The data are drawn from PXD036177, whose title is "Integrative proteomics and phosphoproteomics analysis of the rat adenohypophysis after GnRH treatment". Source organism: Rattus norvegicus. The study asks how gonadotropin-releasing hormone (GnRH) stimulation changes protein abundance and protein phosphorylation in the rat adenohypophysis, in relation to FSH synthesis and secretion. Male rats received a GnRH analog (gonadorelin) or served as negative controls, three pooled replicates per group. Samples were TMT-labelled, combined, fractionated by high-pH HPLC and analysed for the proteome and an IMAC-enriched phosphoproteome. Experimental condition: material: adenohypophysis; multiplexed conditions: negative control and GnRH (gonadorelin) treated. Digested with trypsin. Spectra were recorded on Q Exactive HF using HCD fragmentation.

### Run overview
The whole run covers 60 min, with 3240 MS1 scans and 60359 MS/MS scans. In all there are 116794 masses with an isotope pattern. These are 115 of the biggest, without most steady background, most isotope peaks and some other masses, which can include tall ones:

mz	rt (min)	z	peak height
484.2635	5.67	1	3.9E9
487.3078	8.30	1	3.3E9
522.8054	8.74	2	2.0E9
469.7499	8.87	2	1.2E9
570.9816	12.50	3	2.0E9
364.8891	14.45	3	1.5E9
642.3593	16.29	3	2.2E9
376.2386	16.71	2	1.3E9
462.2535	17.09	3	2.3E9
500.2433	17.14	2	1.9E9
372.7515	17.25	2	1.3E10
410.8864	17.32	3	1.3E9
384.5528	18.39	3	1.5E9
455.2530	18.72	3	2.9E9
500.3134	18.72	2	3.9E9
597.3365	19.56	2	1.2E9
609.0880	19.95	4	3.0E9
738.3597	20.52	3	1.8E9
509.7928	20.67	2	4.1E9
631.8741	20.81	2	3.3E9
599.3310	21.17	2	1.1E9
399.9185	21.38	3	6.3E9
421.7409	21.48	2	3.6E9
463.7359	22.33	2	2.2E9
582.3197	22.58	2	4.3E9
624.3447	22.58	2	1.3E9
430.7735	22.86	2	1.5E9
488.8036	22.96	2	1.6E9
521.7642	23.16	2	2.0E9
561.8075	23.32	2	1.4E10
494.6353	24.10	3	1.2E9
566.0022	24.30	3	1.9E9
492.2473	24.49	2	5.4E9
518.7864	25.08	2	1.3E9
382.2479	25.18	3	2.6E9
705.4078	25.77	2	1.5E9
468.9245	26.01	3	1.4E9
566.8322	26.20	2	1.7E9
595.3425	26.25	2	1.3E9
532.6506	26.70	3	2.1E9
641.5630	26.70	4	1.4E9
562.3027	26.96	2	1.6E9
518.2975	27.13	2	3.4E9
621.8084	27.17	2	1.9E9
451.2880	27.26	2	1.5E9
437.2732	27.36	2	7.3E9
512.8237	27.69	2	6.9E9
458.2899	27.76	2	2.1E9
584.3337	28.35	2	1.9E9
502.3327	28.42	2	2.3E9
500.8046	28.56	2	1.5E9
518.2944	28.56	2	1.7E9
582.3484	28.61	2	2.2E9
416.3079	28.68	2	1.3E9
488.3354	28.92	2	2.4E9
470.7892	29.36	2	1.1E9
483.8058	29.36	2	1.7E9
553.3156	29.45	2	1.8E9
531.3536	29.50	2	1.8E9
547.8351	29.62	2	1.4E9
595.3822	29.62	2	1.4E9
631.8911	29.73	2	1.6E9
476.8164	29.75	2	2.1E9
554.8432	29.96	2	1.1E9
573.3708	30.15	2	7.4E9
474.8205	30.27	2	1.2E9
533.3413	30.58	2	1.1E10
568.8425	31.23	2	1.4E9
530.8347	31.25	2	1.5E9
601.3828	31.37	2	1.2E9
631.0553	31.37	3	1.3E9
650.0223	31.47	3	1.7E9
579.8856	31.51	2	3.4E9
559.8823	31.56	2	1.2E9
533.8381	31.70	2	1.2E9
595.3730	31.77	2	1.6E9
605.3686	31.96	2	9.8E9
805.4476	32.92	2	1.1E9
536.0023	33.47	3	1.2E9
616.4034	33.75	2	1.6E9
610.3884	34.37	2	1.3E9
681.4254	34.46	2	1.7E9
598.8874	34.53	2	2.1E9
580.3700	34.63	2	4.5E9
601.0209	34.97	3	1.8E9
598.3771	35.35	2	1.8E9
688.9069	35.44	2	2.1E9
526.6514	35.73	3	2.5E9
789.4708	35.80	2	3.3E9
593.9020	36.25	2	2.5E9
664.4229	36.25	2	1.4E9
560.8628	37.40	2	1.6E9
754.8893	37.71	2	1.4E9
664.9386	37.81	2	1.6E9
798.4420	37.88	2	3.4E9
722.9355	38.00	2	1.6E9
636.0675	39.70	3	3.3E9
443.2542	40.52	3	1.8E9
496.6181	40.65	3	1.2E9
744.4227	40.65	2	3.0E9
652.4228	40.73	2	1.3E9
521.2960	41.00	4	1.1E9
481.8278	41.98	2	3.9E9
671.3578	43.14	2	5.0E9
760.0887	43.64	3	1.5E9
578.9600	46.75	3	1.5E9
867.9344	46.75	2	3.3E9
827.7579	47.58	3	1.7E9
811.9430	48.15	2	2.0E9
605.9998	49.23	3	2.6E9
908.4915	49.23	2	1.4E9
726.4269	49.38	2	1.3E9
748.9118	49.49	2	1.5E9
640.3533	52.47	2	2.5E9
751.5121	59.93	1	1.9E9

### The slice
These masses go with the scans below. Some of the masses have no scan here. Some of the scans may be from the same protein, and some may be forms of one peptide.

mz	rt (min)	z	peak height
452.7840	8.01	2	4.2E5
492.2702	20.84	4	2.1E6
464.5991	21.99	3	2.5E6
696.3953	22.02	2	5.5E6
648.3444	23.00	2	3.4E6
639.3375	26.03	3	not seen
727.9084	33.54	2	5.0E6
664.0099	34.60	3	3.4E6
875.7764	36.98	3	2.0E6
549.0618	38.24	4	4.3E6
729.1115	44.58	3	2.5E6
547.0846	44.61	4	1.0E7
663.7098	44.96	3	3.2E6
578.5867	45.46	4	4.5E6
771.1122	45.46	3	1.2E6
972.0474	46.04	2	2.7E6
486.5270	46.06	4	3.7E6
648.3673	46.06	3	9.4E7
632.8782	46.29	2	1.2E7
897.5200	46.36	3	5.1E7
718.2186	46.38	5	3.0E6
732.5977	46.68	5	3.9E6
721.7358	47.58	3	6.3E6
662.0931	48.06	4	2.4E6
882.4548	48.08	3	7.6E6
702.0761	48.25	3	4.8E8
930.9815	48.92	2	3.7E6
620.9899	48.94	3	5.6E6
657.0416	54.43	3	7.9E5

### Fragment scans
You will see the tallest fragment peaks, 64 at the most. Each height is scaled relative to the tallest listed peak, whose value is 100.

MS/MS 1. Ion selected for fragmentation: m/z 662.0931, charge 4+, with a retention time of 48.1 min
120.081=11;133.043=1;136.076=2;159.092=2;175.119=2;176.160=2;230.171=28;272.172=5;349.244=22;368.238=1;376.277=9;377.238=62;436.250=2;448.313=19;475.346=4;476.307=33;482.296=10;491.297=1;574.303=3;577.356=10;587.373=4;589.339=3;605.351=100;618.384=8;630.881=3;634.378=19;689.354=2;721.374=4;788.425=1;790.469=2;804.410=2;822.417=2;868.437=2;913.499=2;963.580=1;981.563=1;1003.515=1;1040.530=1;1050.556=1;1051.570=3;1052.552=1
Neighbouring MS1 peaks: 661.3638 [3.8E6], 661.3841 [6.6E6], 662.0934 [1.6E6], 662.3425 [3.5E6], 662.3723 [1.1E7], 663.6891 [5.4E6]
Fragment matches: 376.277: y1, 475.346: y2, 790.469: y4, 574.303: b3, 721.374: b4, 822.417: b5, 1040.530: b7, 804.410: b5-H2O, 120.081: imm(F), 133.043: imm(C(cam)), 159.092: imm(W), 230.171: intact tag
Putative IDs:
* [+229.1629]-NTEFTFAC[+57.0215]SQAQQLEWVK[+229.1629] [0.90]

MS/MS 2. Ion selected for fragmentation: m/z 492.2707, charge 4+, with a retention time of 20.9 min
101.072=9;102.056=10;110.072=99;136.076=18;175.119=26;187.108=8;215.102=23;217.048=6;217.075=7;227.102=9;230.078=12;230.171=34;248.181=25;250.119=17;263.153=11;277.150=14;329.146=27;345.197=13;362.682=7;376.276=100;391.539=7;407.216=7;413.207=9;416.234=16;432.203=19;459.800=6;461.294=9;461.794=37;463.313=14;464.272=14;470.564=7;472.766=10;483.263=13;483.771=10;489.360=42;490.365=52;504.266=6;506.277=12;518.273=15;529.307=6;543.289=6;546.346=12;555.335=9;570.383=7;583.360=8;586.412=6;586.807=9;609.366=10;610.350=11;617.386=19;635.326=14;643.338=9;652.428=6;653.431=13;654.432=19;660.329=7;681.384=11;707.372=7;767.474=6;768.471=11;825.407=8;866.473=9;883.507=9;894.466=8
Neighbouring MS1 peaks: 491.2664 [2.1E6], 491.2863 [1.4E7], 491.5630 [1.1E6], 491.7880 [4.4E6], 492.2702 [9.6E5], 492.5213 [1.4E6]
Fragment matches: 376.276: y1, 463.313: y2, 610.350: y3, 681.384: y4, 416.234: b2, 277.150: b3++, 362.682: b5++, 825.407: b6, 413.207: b6++, 518.273: b8++, 586.807: b9++, 391.539: b9+++, 643.338: b10++, 546.346: y3-CH4SO, 617.386: y4-CH4SO, 102.056: imm(E), 110.072: imm(H), 230.171: intact tag
Putative IDs:
* [+229.1629]-GEHGNTPLHLAM[+15.9949]SK[+229.1629] [0.99]

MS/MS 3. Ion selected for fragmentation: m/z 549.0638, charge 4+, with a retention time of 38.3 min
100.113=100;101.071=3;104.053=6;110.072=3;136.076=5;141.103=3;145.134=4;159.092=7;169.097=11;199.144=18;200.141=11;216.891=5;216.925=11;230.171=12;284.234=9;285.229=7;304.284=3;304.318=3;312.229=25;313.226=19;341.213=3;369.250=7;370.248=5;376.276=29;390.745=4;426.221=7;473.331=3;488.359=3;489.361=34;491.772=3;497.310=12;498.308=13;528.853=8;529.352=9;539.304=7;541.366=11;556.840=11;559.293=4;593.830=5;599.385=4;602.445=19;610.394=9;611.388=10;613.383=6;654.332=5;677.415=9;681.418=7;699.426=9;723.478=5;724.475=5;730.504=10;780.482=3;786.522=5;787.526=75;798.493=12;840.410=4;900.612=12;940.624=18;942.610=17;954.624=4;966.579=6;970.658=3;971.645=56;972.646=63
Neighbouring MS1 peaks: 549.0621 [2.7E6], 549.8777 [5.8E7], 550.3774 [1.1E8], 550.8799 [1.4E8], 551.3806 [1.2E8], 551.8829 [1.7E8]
Fragment matches: 426.221: y4, 539.304: y5, 654.332: y6, 840.410: y7, 556.840: b6++, 613.383: b7++, 677.415: b8++, 101.071: imm(Q), 110.072: imm(H), 159.092: imm(W), 230.171: intact tag
Putative IDs:
* [+229.1629]-VAK[+229.1629]PEELQWDLGGHR [0.90]

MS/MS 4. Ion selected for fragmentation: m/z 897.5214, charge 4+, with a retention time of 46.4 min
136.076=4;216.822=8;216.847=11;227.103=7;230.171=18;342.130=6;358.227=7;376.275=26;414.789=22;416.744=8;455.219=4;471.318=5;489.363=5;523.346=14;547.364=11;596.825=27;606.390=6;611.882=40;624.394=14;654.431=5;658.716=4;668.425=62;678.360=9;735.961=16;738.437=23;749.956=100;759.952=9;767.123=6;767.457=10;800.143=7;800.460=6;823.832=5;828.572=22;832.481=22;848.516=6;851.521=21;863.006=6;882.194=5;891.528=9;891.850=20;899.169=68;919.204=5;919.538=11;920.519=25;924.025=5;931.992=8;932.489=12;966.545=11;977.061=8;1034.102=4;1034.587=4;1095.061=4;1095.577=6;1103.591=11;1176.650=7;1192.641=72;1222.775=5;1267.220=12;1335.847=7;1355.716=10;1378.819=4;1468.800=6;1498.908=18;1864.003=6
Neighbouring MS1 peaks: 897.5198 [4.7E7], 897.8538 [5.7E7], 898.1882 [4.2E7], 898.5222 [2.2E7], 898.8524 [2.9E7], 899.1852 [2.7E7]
Fragment matches: 376.275: y1, 606.390: y3, 832.481: y5, 416.744: y5++, 658.716: b12+++, 767.123: b15+++, 800.143: b16+++, 823.832: b17+++, 919.204: b20+++, 230.171: intact tag, 767.457: b15+++ 13C, 919.538: b20+++ 13C
Putative IDs:
* [+229.1629]-TADLDK[+229.1629]EVNK[+229.1629]GDILVVATGQPEMVK[+229.1629] [0.90]
Apparently also in the isolation window: [+229.1629]-QLK[+229.1629]PPAELYPEDINTFK[+229.1629]/3 at m/z 897.52, with 471.318: b2, 523.346: y2, 624.394: y3, 738.437: y4, 828.572: b3, 851.521: y5, 966.545: y6, 1192.641: y8, 1335.847: b8, 1355.716: y9, 1468.800: y10, 1498.908: b9

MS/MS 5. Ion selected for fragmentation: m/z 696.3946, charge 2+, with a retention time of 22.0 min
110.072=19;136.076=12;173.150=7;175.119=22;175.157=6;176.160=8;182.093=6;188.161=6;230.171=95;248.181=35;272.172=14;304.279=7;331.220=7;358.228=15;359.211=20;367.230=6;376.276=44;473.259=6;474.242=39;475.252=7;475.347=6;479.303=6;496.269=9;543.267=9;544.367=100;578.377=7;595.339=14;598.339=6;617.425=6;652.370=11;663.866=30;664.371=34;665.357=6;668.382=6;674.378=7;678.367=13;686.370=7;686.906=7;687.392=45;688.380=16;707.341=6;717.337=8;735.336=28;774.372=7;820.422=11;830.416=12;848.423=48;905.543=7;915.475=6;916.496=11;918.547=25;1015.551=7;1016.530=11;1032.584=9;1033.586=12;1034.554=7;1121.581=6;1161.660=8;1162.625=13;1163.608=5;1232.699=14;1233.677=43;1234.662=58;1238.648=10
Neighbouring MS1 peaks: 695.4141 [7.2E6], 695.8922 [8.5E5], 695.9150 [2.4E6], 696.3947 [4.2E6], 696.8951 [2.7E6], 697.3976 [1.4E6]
Fragment matches: 376.276: y1, 544.367: y3, 918.547: y7, 1033.586: y8, 359.211: b1, 474.242: b2, 735.336: b5, 848.423: b6, 1015.551: y8-H2O, 543.267: b3-H2O, 717.337: b5-H2O, 830.416: b6-H2O, 331.220: a1, 707.341: a5, 820.422: a6, 687.392: parent-H2O++, 230.171: intact tag
Putative IDs:
* [+229.1629]-EDSSSIPAK[+229.1629] [0.99]

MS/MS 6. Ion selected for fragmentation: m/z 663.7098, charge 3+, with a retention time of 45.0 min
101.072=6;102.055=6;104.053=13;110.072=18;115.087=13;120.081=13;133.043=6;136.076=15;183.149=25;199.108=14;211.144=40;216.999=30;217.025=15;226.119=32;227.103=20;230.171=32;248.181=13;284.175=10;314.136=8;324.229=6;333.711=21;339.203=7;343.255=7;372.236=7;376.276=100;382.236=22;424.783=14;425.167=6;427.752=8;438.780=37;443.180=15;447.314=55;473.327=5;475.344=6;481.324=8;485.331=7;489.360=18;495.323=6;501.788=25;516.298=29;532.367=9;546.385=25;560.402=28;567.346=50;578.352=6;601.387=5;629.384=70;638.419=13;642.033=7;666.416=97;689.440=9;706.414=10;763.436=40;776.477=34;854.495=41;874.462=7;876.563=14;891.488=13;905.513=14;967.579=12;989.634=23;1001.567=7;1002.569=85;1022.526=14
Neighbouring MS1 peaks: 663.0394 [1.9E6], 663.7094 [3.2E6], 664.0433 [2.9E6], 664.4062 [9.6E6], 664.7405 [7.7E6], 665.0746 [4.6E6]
Fragment matches: 376.276: y1, 489.360: y2, 546.385: y3, 706.414: y4, 763.436: y5, 891.488: y6, 1022.526: y7, 516.298: b3, 629.384: b4, 854.495: b6, 967.579: b7, 874.462: y6-NH3, 601.387: a4, 339.203: int QLP, 101.072: imm(Q), 104.053: imm(M), 133.043: imm(C(cam)), 230.171: intact tag
Putative IDs:
* [+229.1629]-SAQLPQIMQGC[+57.0215]GIK[+229.1629] [0.99]

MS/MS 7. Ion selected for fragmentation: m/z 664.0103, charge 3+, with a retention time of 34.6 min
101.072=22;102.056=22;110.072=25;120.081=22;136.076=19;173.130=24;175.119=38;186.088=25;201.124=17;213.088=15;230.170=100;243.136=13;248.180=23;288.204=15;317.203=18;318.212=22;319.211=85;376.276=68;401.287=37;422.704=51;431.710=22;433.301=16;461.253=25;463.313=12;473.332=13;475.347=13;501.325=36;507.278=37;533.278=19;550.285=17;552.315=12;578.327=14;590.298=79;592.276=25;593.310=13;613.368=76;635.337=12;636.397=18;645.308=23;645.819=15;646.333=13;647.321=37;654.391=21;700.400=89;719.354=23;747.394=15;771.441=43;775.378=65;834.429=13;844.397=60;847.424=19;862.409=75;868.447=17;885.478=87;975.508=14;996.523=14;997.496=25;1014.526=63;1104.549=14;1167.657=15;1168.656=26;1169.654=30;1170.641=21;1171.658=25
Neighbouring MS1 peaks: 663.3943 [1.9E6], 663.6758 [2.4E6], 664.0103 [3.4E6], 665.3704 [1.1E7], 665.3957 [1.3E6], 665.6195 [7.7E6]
Fragment matches: 175.119: y1, 288.204: y2, 401.287: y3, 613.368: y5, 700.400: y6, 771.441: y7, 885.478: y8, 1014.526: y9, 461.253: b3, 590.298: b4, 647.321: b5, 775.378: b6, 862.409: b7, 975.508: b8, 1104.549: b9, 868.447: y8-NH3, 996.523: y9-H2O, 997.496: y9-NH3, 844.397: b7-H2O, 173.130: int SL-CO, 186.088: int GQ, 201.124: int SL, 213.088: int PD, 243.136: int LE, 101.072: imm(Q), 102.056: imm(E), 230.170: intact tag
Putative IDs:
* [+229.1629]-GSSEGQSLENASPDILR with an M+1 precursor [0.99]

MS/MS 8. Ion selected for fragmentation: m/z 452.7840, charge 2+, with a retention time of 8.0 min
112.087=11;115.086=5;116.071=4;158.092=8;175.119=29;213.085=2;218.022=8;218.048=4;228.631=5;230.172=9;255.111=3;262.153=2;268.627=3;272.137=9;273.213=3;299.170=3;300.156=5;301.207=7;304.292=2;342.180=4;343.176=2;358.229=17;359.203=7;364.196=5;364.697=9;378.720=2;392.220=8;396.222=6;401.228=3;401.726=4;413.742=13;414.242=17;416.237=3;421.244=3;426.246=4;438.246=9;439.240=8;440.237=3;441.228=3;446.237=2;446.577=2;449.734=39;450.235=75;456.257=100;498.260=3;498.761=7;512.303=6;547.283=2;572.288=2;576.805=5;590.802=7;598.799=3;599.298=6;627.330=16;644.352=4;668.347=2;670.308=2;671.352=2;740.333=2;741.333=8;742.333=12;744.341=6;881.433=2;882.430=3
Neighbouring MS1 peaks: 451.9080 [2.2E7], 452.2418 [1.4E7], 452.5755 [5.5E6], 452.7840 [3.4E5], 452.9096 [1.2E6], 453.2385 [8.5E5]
Fragment matches: no ion series assigned
Putative IDs: no confident match

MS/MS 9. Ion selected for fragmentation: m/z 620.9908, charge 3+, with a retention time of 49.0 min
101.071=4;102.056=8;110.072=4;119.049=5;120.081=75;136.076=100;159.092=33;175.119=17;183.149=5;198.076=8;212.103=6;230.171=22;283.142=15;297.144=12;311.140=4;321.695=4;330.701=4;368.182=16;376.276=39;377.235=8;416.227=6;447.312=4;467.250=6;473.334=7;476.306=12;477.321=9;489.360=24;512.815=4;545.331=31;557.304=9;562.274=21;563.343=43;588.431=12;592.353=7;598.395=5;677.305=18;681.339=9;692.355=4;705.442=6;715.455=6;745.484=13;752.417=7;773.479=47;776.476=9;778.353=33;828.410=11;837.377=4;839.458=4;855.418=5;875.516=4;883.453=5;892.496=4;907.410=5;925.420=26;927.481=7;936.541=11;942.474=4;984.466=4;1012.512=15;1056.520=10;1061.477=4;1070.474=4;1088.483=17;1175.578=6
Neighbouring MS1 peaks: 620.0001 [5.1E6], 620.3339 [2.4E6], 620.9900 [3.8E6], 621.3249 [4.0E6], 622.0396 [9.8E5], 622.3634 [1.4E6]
Fragment matches: 175.119: y1, 562.274: y4, 677.305: y5, 778.353: y6, 925.420: y7, 1088.483: y8, 377.235: b1, 476.306: b2, 563.343: b3, 773.479: b5, 936.541: b6, 907.410: y7-H2O, 1070.474: y8-H2O, 545.331: b3-H2O, 745.484: a5, 283.142: int YF-CO, 311.140: int YF, 120.081: imm(F), 136.076: imm(Y), 230.171: intact tag
Putative IDs:
* [+229.1629]-FVSPIYFTDC[+57.0215]NLR [0.99]

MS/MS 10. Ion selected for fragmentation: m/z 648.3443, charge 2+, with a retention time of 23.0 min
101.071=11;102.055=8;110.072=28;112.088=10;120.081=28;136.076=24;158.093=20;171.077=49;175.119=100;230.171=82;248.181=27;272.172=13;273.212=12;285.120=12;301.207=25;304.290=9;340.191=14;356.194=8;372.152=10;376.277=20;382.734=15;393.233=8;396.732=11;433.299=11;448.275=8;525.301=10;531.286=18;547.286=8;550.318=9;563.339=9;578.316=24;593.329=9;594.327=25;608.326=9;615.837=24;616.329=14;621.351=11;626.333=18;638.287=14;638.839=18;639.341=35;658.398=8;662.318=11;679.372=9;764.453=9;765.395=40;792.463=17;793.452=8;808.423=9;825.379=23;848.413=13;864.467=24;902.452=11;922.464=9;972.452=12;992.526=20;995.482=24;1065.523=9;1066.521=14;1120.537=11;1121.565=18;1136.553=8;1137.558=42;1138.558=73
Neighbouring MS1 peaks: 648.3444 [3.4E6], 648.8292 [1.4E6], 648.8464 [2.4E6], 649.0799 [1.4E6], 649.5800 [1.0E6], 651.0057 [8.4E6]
Fragment matches: 175.119: y1, 531.286: y4, 848.413: y7, 995.482: y8, 301.207: b1, 448.275: b2, 765.395: b5, 864.467: b6, 992.526: b7, 1121.565: b8, 158.093: y1-NH3, 273.212: a1, 639.341: parent-H2O++, 101.071: imm(Q), 102.055: imm(E), 112.088: imm(R-NH3), 120.081: imm(F), 230.171: intact tag
Putative IDs:
* [+229.1629]-AFSTEVQER [0.99]

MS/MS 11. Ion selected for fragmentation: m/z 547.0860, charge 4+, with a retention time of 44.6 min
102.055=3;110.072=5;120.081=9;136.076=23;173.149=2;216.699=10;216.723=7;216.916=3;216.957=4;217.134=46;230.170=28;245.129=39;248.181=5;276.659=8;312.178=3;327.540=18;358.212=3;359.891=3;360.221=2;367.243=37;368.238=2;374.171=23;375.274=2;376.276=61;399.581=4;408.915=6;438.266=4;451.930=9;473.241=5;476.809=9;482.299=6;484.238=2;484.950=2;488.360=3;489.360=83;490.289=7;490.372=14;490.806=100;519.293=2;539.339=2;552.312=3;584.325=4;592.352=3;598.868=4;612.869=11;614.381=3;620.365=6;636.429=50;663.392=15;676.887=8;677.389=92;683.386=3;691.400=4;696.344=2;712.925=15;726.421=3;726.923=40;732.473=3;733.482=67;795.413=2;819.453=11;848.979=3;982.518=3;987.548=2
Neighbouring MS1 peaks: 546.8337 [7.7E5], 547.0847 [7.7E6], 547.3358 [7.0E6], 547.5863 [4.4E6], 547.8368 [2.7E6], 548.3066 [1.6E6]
Fragment matches: 376.276: y1, 489.360: y2, 636.429: y3, 733.482: y4, 367.243: y4++, 438.266: b2, 552.312: b3, 276.659: b3++, 312.178: b4++, 490.806: b5++, 327.540: b5+++, 539.339: b6++, 359.891: b6+++, 612.869: b7++, 408.915: b7+++, 677.389: b8++, 451.930: b8+++, 726.923: b9++, 484.950: b9+++, 848.979: b11++, 482.299: b5-NH3++, 217.134: int PF-CO, 245.129: int PF, 358.212: int PFL, 374.171: int PFE, 473.241: int PFEV, 614.381: int ANAK[+229.1629], 102.055: imm(E), 110.072: imm(H), 120.081: imm(F), 230.170: intact tag
Putative IDs:
* [+229.1629]-HANAK[+229.1629]PFEVPFLK[+229.1629] [0.99]

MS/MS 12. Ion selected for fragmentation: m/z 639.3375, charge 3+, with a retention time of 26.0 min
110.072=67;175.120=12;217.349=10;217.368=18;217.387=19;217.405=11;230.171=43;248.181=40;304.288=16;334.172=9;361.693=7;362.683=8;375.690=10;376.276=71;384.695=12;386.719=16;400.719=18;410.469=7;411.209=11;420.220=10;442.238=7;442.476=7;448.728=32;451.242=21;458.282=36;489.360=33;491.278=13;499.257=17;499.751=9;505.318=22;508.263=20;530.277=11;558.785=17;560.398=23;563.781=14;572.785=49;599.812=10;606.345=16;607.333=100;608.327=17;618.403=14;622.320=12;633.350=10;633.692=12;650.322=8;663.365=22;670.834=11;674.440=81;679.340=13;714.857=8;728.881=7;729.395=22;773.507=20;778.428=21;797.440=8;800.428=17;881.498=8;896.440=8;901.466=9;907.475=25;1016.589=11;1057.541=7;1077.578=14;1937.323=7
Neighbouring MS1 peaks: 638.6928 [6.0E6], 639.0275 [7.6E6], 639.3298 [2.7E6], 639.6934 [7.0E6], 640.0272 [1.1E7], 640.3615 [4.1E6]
Fragment matches: 376.276: y1, 505.318: y2, 618.403: y3, 778.428: y4, 907.475: y5, 1077.578: y7, 530.277: b3, 334.172: b4++, 384.695: b5++, 896.440: b7, 448.728: b7++, 375.690: b5-H2O++, 411.209: b6-H2O++, 110.072: imm(H), 230.171: intact tag
Putative IDs:
* [+229.1629]-GENHTAGIEC[+57.0215]LEK[+229.1629] [0.99]
Apparently also in the isolation window: [+229.1629]-TFQGHTNEVNAIK[+229.1629]/3 at m/z 639.69, with 489.360: y2, 560.398: y3, 606.345: b3, 663.365: b4, 674.440: y4, 773.507: y5, 800.428: b5, 901.466: b6, 1016.589: y7

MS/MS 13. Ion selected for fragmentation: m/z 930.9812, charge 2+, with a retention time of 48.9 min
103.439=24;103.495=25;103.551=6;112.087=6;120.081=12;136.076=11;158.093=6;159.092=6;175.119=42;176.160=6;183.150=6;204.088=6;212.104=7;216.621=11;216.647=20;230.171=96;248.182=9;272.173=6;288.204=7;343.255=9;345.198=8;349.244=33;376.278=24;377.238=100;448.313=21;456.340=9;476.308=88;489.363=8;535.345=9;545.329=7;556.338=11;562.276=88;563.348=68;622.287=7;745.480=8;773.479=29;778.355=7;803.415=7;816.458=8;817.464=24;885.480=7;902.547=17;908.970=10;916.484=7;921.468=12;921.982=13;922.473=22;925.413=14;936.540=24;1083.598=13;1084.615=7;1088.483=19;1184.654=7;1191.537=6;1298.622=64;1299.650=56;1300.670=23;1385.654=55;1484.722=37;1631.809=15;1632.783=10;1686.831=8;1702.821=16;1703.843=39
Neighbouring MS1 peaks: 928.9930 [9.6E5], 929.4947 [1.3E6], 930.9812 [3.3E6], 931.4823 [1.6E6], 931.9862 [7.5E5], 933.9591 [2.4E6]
The same neutral mass as scan 9, at another charge and at about the same time. Shared peaks include that scan's b3, b5, b6, y1, y4, y6, y7 and y8.
Fragment matches: 175.119: y1, 288.204: y2, 562.276: y4, 778.355: y6, 925.413: y7, 1088.483: y8, 1298.622: y10, 1385.654: y11, 1484.722: y12, 377.238: b1, 476.308: b2, 563.348: b3, 773.479: b5, 936.540: b6, 1083.598: b7, 1184.654: b8, 1686.831: b12, 158.093: y1-NH3, 545.329: b3-H2O, 349.244: a1, 448.313: a2, 535.345: a3, 745.480: a5, 921.982: parent-H2O++, 922.473: parent-NH3++, 112.087: imm(R-NH3), 120.081: imm(F), 136.076: imm(Y), 230.171: intact tag
Putative IDs:
* [+229.1629]-FVSPIYFTDC[+57.0215]NLR [0.99]

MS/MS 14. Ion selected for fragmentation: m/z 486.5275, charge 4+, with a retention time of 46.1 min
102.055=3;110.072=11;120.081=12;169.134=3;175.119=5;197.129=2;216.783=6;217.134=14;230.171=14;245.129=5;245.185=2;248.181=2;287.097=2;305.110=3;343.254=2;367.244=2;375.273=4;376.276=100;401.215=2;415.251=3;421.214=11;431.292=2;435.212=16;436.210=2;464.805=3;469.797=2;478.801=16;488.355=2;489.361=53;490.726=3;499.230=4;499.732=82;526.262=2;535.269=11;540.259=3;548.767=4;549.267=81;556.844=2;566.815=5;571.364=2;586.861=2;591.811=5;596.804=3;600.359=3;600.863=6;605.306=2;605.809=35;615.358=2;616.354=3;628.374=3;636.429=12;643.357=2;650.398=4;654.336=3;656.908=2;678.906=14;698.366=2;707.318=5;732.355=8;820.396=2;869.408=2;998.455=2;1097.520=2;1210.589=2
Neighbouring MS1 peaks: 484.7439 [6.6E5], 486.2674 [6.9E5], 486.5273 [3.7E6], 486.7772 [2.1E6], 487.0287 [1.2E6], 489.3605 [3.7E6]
Fragment matches: 376.276: y1, 489.361: y2, 245.185: y2++, 636.429: y3, 367.244: y4++, 343.254: b1, 732.355: b4, 869.408: b5, 435.212: b5++, 998.455: b6, 499.732: b6++, 1097.520: b7, 549.267: b7++, 605.809: b8++, 654.336: b9++, 464.805: y6-NH3++, 490.726: b6-H2O++, 540.259: b7-H2O++, 596.804: b8-H2O++, 217.134: int PF-CO, 245.129: int PF, 102.055: imm(E), 110.072: imm(H), 120.081: imm(F), 230.171: intact tag
Putative IDs:
* [+229.1629]-LC[+57.0215]NDHEVLPFIK[+229.1629] [0.99]

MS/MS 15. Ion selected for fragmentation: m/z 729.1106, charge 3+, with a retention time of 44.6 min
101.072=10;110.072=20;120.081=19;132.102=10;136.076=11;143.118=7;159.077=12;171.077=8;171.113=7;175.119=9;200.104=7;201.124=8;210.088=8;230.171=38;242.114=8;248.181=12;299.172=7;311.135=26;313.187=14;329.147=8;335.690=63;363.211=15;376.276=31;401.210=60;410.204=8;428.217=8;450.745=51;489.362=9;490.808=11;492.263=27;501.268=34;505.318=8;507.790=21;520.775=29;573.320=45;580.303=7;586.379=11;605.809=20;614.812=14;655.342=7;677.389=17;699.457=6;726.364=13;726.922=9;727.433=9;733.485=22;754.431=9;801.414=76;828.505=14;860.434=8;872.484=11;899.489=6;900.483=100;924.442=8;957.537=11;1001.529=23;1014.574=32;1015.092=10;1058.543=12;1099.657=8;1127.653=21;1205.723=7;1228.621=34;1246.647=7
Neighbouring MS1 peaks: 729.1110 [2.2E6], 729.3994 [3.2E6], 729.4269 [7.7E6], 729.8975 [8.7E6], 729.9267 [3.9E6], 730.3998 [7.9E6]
The same neutral mass as scan 11, in a different charge state and at about the same time. Recurring here: scan 11's b5++, b8++, b9++, y1, y2 and y4.
Fragment matches: 376.276: y1, 489.362: y2, 733.485: y4, 1205.723: y8, 490.808: b5++, 677.389: b8++, 726.922: b9++, 110.072: imm(H), 120.081: imm(F), 230.171: intact tag
Putative IDs:
* [+229.1629]-HANAK[+229.1629]PFEVPFLK[+229.1629] [0.90]

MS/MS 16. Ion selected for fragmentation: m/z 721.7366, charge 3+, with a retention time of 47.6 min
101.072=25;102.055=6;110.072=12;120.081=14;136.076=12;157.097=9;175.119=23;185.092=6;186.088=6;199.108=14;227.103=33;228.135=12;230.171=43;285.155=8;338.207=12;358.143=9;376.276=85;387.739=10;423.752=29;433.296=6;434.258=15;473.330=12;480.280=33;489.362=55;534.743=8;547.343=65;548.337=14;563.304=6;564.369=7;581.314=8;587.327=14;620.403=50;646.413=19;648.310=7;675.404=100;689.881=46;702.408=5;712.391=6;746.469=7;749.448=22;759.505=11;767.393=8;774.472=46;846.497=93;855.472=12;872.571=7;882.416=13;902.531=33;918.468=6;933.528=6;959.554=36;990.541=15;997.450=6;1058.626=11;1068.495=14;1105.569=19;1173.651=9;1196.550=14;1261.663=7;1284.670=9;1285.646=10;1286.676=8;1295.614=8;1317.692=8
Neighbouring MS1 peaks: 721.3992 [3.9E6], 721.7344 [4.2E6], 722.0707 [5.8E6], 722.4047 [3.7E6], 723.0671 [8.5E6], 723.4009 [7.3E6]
Fragment matches: 376.276: y1, 489.362: y2, 620.403: y3, 749.448: y4, 846.497: y5, 423.752: y5++, 933.528: y6, 990.541: y7, 1105.569: y8, 1261.663: y10, 434.258: b2, 547.343: b3, 675.404: b4, 774.472: b5, 902.531: b6, 959.554: b7, 1058.626: b8, 1173.651: b9, 1317.692: b11, 157.097: int GV, 185.092: int SP, 186.088: int QG, 199.108: int PE-CO, 227.103: int PE, 228.135: int QV, 285.155: int VQG, 358.143: int PEM, 101.072: imm(Q), 102.055: imm(E), 120.081: imm(F), 230.171: intact tag
Putative IDs:
* [+229.1629]-GFLQVQGVDGSPEMLK[+229.1629] [0.99]

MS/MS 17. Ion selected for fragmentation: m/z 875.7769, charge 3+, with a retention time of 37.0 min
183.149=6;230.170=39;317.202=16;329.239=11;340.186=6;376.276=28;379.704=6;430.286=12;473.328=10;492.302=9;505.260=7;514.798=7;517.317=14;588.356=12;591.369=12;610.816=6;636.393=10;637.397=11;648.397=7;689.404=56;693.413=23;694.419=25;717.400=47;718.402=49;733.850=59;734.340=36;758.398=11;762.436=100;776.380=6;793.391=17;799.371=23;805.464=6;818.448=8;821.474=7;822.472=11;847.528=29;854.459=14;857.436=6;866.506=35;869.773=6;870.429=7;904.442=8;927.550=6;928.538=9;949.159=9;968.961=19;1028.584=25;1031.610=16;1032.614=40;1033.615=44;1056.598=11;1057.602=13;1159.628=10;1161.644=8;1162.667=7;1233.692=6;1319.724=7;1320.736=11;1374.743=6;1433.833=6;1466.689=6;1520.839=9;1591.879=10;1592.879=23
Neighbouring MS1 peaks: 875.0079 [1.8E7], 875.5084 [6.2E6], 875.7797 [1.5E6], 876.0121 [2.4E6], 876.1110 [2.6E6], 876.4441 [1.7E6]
Fragment matches: 376.276: y1, 689.404: y4, 818.448: y5, 1028.584: y7, 514.798: y7++, 1159.628: y8, 758.398: b5, 379.704: b5++, 610.816: b10++, 1466.689: b12, 733.850: b12++, 799.371: b13++, 904.442: b15++, 968.961: b16++, 869.773: parent-H2O+++, 340.186: int PLE, 230.170: intact tag
Putative IDs:
* [+229.1629]-GRGEEPGPPNMDMPLEPSEK[+229.1629] [0.90]

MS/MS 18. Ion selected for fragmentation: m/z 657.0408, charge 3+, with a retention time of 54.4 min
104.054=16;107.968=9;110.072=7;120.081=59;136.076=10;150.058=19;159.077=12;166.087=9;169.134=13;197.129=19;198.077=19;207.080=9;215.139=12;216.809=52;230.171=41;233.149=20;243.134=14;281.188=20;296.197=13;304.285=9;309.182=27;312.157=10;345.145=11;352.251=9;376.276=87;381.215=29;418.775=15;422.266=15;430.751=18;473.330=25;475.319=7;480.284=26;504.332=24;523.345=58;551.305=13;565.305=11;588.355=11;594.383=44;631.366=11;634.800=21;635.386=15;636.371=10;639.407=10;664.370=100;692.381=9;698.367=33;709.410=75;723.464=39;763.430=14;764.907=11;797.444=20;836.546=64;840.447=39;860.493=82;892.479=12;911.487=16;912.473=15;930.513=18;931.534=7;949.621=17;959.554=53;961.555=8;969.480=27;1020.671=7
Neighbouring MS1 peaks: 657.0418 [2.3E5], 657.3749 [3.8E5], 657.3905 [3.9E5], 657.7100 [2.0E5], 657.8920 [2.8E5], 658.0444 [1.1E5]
Fragment matches: 376.276: y1, 523.345: y2, 594.383: y3, 709.410: y4, 840.447: y5, 911.487: y6, 565.305: b3, 664.370: b4, 860.493: b6, 959.554: b7, 692.381: y4-NH3, 480.284: a2, 636.371: a4, 169.134: int VP-CO, 197.129: int VP, 296.197: int VPV, 104.054: imm(M), 120.081: imm(F), 230.171: intact tag
Putative IDs:
* [+229.1629]-MFGVPVVVAMN[+0.9840]AFK[+229.1629] [0.99]

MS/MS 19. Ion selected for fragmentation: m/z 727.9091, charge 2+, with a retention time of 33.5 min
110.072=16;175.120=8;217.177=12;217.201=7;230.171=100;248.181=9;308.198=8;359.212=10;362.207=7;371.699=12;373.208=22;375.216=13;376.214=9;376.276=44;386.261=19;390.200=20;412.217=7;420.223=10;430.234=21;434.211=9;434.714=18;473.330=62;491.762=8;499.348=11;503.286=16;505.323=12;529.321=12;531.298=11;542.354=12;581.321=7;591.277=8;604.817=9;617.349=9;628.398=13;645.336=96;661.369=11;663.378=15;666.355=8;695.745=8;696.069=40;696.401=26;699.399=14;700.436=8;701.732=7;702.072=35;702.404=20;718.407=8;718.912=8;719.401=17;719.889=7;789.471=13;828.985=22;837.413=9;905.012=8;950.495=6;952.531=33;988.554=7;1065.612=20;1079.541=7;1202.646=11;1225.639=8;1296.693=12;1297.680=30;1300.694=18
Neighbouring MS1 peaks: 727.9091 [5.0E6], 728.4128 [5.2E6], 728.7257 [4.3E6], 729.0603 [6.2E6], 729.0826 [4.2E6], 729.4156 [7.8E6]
Fragment matches: 376.276: y1, 505.323: y2, 789.471: y5, 952.531: y6, 1065.612: y7, 390.200: b1, 503.286: b2, 666.355: b3, 837.413: b5, 950.495: b6, 1079.541: b7, 362.207: a1, 718.912: parent-H2O++, 719.401: parent-NH3++, 230.171: intact tag
Putative IDs:
* [+229.1629]-C[+57.0215]LYGNIEK[+229.1629] [0.99]

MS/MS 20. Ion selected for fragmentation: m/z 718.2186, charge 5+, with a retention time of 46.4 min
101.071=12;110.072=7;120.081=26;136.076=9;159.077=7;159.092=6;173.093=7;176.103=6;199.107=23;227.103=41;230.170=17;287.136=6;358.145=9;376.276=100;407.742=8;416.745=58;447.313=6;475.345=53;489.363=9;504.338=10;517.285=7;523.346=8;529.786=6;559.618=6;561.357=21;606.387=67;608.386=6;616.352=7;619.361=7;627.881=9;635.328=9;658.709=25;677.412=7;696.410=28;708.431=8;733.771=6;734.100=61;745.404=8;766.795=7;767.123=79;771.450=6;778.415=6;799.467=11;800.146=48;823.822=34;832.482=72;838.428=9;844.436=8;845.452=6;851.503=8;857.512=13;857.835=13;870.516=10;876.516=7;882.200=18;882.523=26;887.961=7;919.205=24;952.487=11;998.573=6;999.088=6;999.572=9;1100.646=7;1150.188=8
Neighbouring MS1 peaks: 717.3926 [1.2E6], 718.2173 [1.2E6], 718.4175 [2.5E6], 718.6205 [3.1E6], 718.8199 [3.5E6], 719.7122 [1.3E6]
Same neutral mass as scan 4, in a different charge state and at about the same time. The peaks in common include scan 4's b15+++, b16+++, b17+++, b20+++, y1, y3, y5 and y5++.
Fragment matches: 376.276: y1, 475.345: y2, 606.387: y3, 832.482: y5, 416.745: y5++, 517.285: b3, 616.352: b7++, 658.709: b12+++, 696.410: b13+++, 1100.646: b14++, 734.100: b14+++, 1150.188: b15++, 767.123: b15+++, 800.146: b16+++, 823.822: b17+++, 857.512: b18+++, 876.516: b19+++, 919.205: b20+++, 407.742: y5-H2O++, 159.077: int TG, 173.093: int AT, 199.107: int PE-CO, 227.103: int PE, 287.136: int TGQ, 358.145: int PEM, 101.071: imm(Q), 230.170: intact tag
Putative IDs:
* [+229.1629]-TADLDK[+229.1629]EVNK[+229.1629]GDILVVATGQPEMVK[+229.1629] [0.99]

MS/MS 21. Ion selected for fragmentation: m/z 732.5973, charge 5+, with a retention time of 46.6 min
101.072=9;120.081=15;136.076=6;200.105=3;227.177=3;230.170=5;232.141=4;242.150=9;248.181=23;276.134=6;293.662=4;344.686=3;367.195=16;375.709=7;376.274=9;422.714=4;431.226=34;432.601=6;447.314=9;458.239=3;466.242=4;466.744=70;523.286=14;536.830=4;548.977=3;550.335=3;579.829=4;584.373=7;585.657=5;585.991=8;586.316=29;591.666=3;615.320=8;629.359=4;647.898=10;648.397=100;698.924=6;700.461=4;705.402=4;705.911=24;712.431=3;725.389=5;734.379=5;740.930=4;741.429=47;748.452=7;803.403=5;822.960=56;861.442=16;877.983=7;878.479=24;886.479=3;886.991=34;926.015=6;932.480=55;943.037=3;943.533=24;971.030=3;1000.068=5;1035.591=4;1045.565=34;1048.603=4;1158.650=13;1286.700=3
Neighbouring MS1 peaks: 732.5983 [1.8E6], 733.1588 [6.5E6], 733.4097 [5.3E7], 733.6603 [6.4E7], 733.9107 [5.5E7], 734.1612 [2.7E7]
Fragment matches: 232.141: y2, 615.320: y9++, 803.403: y12++, 536.830: b5++, 698.924: b9++, 748.452: b10++, 971.030: b14++, 136.076: imm(Y), 230.170: intact tag
Putative IDs:
* [+229.1629]-GEWIK[+229.1629]PGAVVIDC[+57.0215]GINYVPDDTK[+229.1629]PN[+0.9840]GR [0.25]
* anything else [0.75]

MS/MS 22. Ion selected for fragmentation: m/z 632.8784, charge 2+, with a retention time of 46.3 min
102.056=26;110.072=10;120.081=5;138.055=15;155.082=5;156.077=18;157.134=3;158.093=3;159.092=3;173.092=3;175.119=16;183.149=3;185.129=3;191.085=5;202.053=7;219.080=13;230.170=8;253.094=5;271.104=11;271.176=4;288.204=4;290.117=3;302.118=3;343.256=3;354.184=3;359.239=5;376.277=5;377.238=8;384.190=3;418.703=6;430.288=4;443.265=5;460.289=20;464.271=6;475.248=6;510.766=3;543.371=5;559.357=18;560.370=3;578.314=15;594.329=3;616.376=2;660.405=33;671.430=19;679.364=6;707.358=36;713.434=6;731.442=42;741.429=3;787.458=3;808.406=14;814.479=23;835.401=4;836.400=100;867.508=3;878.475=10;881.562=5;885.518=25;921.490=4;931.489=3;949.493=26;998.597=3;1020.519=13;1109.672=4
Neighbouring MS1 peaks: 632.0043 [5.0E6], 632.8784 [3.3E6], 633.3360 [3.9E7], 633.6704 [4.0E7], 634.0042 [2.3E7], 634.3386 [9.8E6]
Fragment matches: 156.077: y1, 271.104: y2, 384.190: y3, 594.329: y5, 343.256: b1, 430.288: b2, 543.371: b3, 671.430: b4, 881.562: b6, 1109.672: b8, 253.094: y2-H2O, 110.072: imm(H), 230.170: intact tag
Putative IDs:
* [+229.1629]-LSIQPLIDH [0.90]
Apparently also in the isolation window: [+229.1629]-FSNEEIAM[+15.9949]ATVTALR/3 at m/z 633.34, with 175.119: y1, 288.204: y2, 359.239: y3, 460.289: y4, 464.271: b2, 559.357: y5, 578.314: b3, 660.405: y6, 707.358: b4, 731.442: y7, 836.400: b5, 878.475: y8, 1020.519: b7

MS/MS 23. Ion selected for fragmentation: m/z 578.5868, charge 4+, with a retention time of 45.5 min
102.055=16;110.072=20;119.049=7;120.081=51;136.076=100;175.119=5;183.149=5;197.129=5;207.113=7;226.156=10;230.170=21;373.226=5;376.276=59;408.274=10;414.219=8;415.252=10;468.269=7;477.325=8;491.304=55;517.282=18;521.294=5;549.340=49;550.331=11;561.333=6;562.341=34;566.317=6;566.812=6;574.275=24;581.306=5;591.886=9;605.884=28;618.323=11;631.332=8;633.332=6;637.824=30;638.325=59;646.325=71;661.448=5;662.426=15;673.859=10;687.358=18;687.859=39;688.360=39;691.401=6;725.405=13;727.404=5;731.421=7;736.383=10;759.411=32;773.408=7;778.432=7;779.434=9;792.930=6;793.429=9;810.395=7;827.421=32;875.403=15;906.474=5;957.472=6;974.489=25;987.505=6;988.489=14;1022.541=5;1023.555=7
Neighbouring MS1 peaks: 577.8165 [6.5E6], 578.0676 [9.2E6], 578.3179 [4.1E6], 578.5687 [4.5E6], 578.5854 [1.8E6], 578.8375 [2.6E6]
Fragment matches: 175.119: y1, 468.269: y4, 631.332: y5, 875.403: y7, 988.489: y8, 408.274: b3++, 549.340: b6++, 605.884: b7++, 662.426: b8++, 102.055: imm(E), 110.072: imm(H), 136.076: imm(Y), 230.170: intact tag
Putative IDs:
* [+229.1629]-DLK[+229.1629]PANILLDEYGHVR [0.99]
Apparently also in the isolation window: [+229.1629]-GQYISPFHDVPIYADK[+229.1629]/4 at m/z 577.82, with 376.276: y1, 415.252: b2, 491.304: y2, 562.341: y3, 691.401: b4, 725.405: y4, 778.432: b5

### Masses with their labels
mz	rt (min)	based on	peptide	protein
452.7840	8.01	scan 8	unassigned	-
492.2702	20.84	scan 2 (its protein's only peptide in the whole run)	[+229.1629]-GEHGNTPLHLAM[+15.9949]SK[+229.1629]	Pla2g6 (rests on one peptide)
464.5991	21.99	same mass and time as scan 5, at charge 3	[+229.1629]-EDSSSIPAK[+229.1629]	Rsf1
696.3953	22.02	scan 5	[+229.1629]-EDSSSIPAK[+229.1629]	Rsf1
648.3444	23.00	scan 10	[+229.1629]-AFSTEVQER	Arhgef40
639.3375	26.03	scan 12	[+229.1629]-GENHTAGIEC[+57.0215]LEK[+229.1629]	Rsf1
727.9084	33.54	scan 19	[+229.1629]-C[+57.0215]LYGNIEK[+229.1629]	Hnrnpll
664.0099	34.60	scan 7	[+229.1629]-GSSEGQSLENASPDILR with an M+1 precursor	Rsf1
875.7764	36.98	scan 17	[+229.1629]-GRGEEPGPPNMDMPLEPSEK[+229.1629]	Rsf1
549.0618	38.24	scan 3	[+229.1629]-VAK[+229.1629]PEELQWDLGGHR	Arhgef40
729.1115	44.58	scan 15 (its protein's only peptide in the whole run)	[+229.1629]-HANAK[+229.1629]PFEVPFLK[+229.1629]	Nudt5 (rests on one peptide)
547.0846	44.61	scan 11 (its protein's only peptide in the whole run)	[+229.1629]-HANAK[+229.1629]PFEVPFLK[+229.1629]	Nudt5 (rests on one peptide)
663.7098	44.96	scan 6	[+229.1629]-SAQLPQIMQGC[+57.0215]GIK[+229.1629]	Man2c1
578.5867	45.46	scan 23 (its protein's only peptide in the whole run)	[+229.1629]-DLK[+229.1629]PANILLDEYGHVR	Grk3 (rests on one peptide)
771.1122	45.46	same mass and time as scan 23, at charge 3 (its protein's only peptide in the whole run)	[+229.1629]-DLK[+229.1629]PANILLDEYGHVR	Grk3 (rests on one peptide)
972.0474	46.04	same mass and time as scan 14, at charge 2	[+229.1629]-LC[+57.0215]NDHEVLPFIK[+229.1629]	Hnrnpll
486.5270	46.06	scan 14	[+229.1629]-LC[+57.0215]NDHEVLPFIK[+229.1629]	Hnrnpll
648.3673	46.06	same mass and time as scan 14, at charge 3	[+229.1629]-LC[+57.0215]NDHEVLPFIK[+229.1629]	Hnrnpll
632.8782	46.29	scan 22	[+229.1629]-LSIQPLIDH	Mettl27
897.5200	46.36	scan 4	[+229.1629]-TADLDK[+229.1629]EVNK[+229.1629]GDILVVATGQPEMVK[+229.1629]	Mthfd1
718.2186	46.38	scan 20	[+229.1629]-TADLDK[+229.1629]EVNK[+229.1629]GDILVVATGQPEMVK[+229.1629]	Mthfd1
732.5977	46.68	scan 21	[+229.1629]-GEWIK[+229.1629]PGAVVIDC[+57.0215]GINYVPDDTK[+229.1629]PN[+0.9840]GR (only a guess)	Mthfd1, if the peptide is right
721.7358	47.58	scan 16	[+229.1629]-GFLQVQGVDGSPEMLK[+229.1629]	Mettl27
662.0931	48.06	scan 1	[+229.1629]-NTEFTFAC[+57.0215]SQAQQLEWVK[+229.1629]	Man2c1
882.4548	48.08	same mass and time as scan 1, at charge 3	[+229.1629]-NTEFTFAC[+57.0215]SQAQQLEWVK[+229.1629]	Man2c1
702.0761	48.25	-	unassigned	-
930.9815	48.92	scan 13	[+229.1629]-FVSPIYFTDC[+57.0215]NLR	Man2c1
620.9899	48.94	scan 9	[+229.1629]-FVSPIYFTDC[+57.0215]NLR	Man2c1
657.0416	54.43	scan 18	[+229.1629]-MFGVPVVVAMN[+0.9840]AFK[+229.1629]	Mthfd1

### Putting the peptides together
- Scans 1, 6, 9 and 13: 3 peptides of Alpha-mannosidase 2C1 (Man2c1, P21139). These scans cover residues 20-32, 289-306 and 376-389 of its 1040 residues.
- Scans 3 and 10: 2 peptides of Rho guanine nucleotide exchange factor 40 (Arhgef40, A0A8I5ZUE2). These scans cover residues 648-662 and 822-830 of its 1515 residues.
- Scans 4, 18 and 20: 2 peptides of C-1-tetrahydrofolate synthase, cytoplasmic (Mthfd1, P27653). These scans cover residues 199-223 and 747-760 of its 935 residues. Scan 21 may belong here too.
- Scans 5, 7, 12 and 17: 4 peptides of Remodeling and spacing factor 1 (Rsf1, D3ZGQ8). These scans cover residues 473-481, 531-550, 579-591 and 658-674 of its 1448 residues.
- Scans 14 and 19: 2 peptides of Heterogeneous nuclear ribonucleoprotein L-like (Hnrnpll, A0ABK0M262). These scans cover residues 406-413 and 522-533 of its 591 residues.
- Scans 16 and 22: 2 peptides of RCG21708, isoform CRA_a (Mettl27, A6J0G7). These scans cover residues 89-104 and 245-253 of its 253 residues.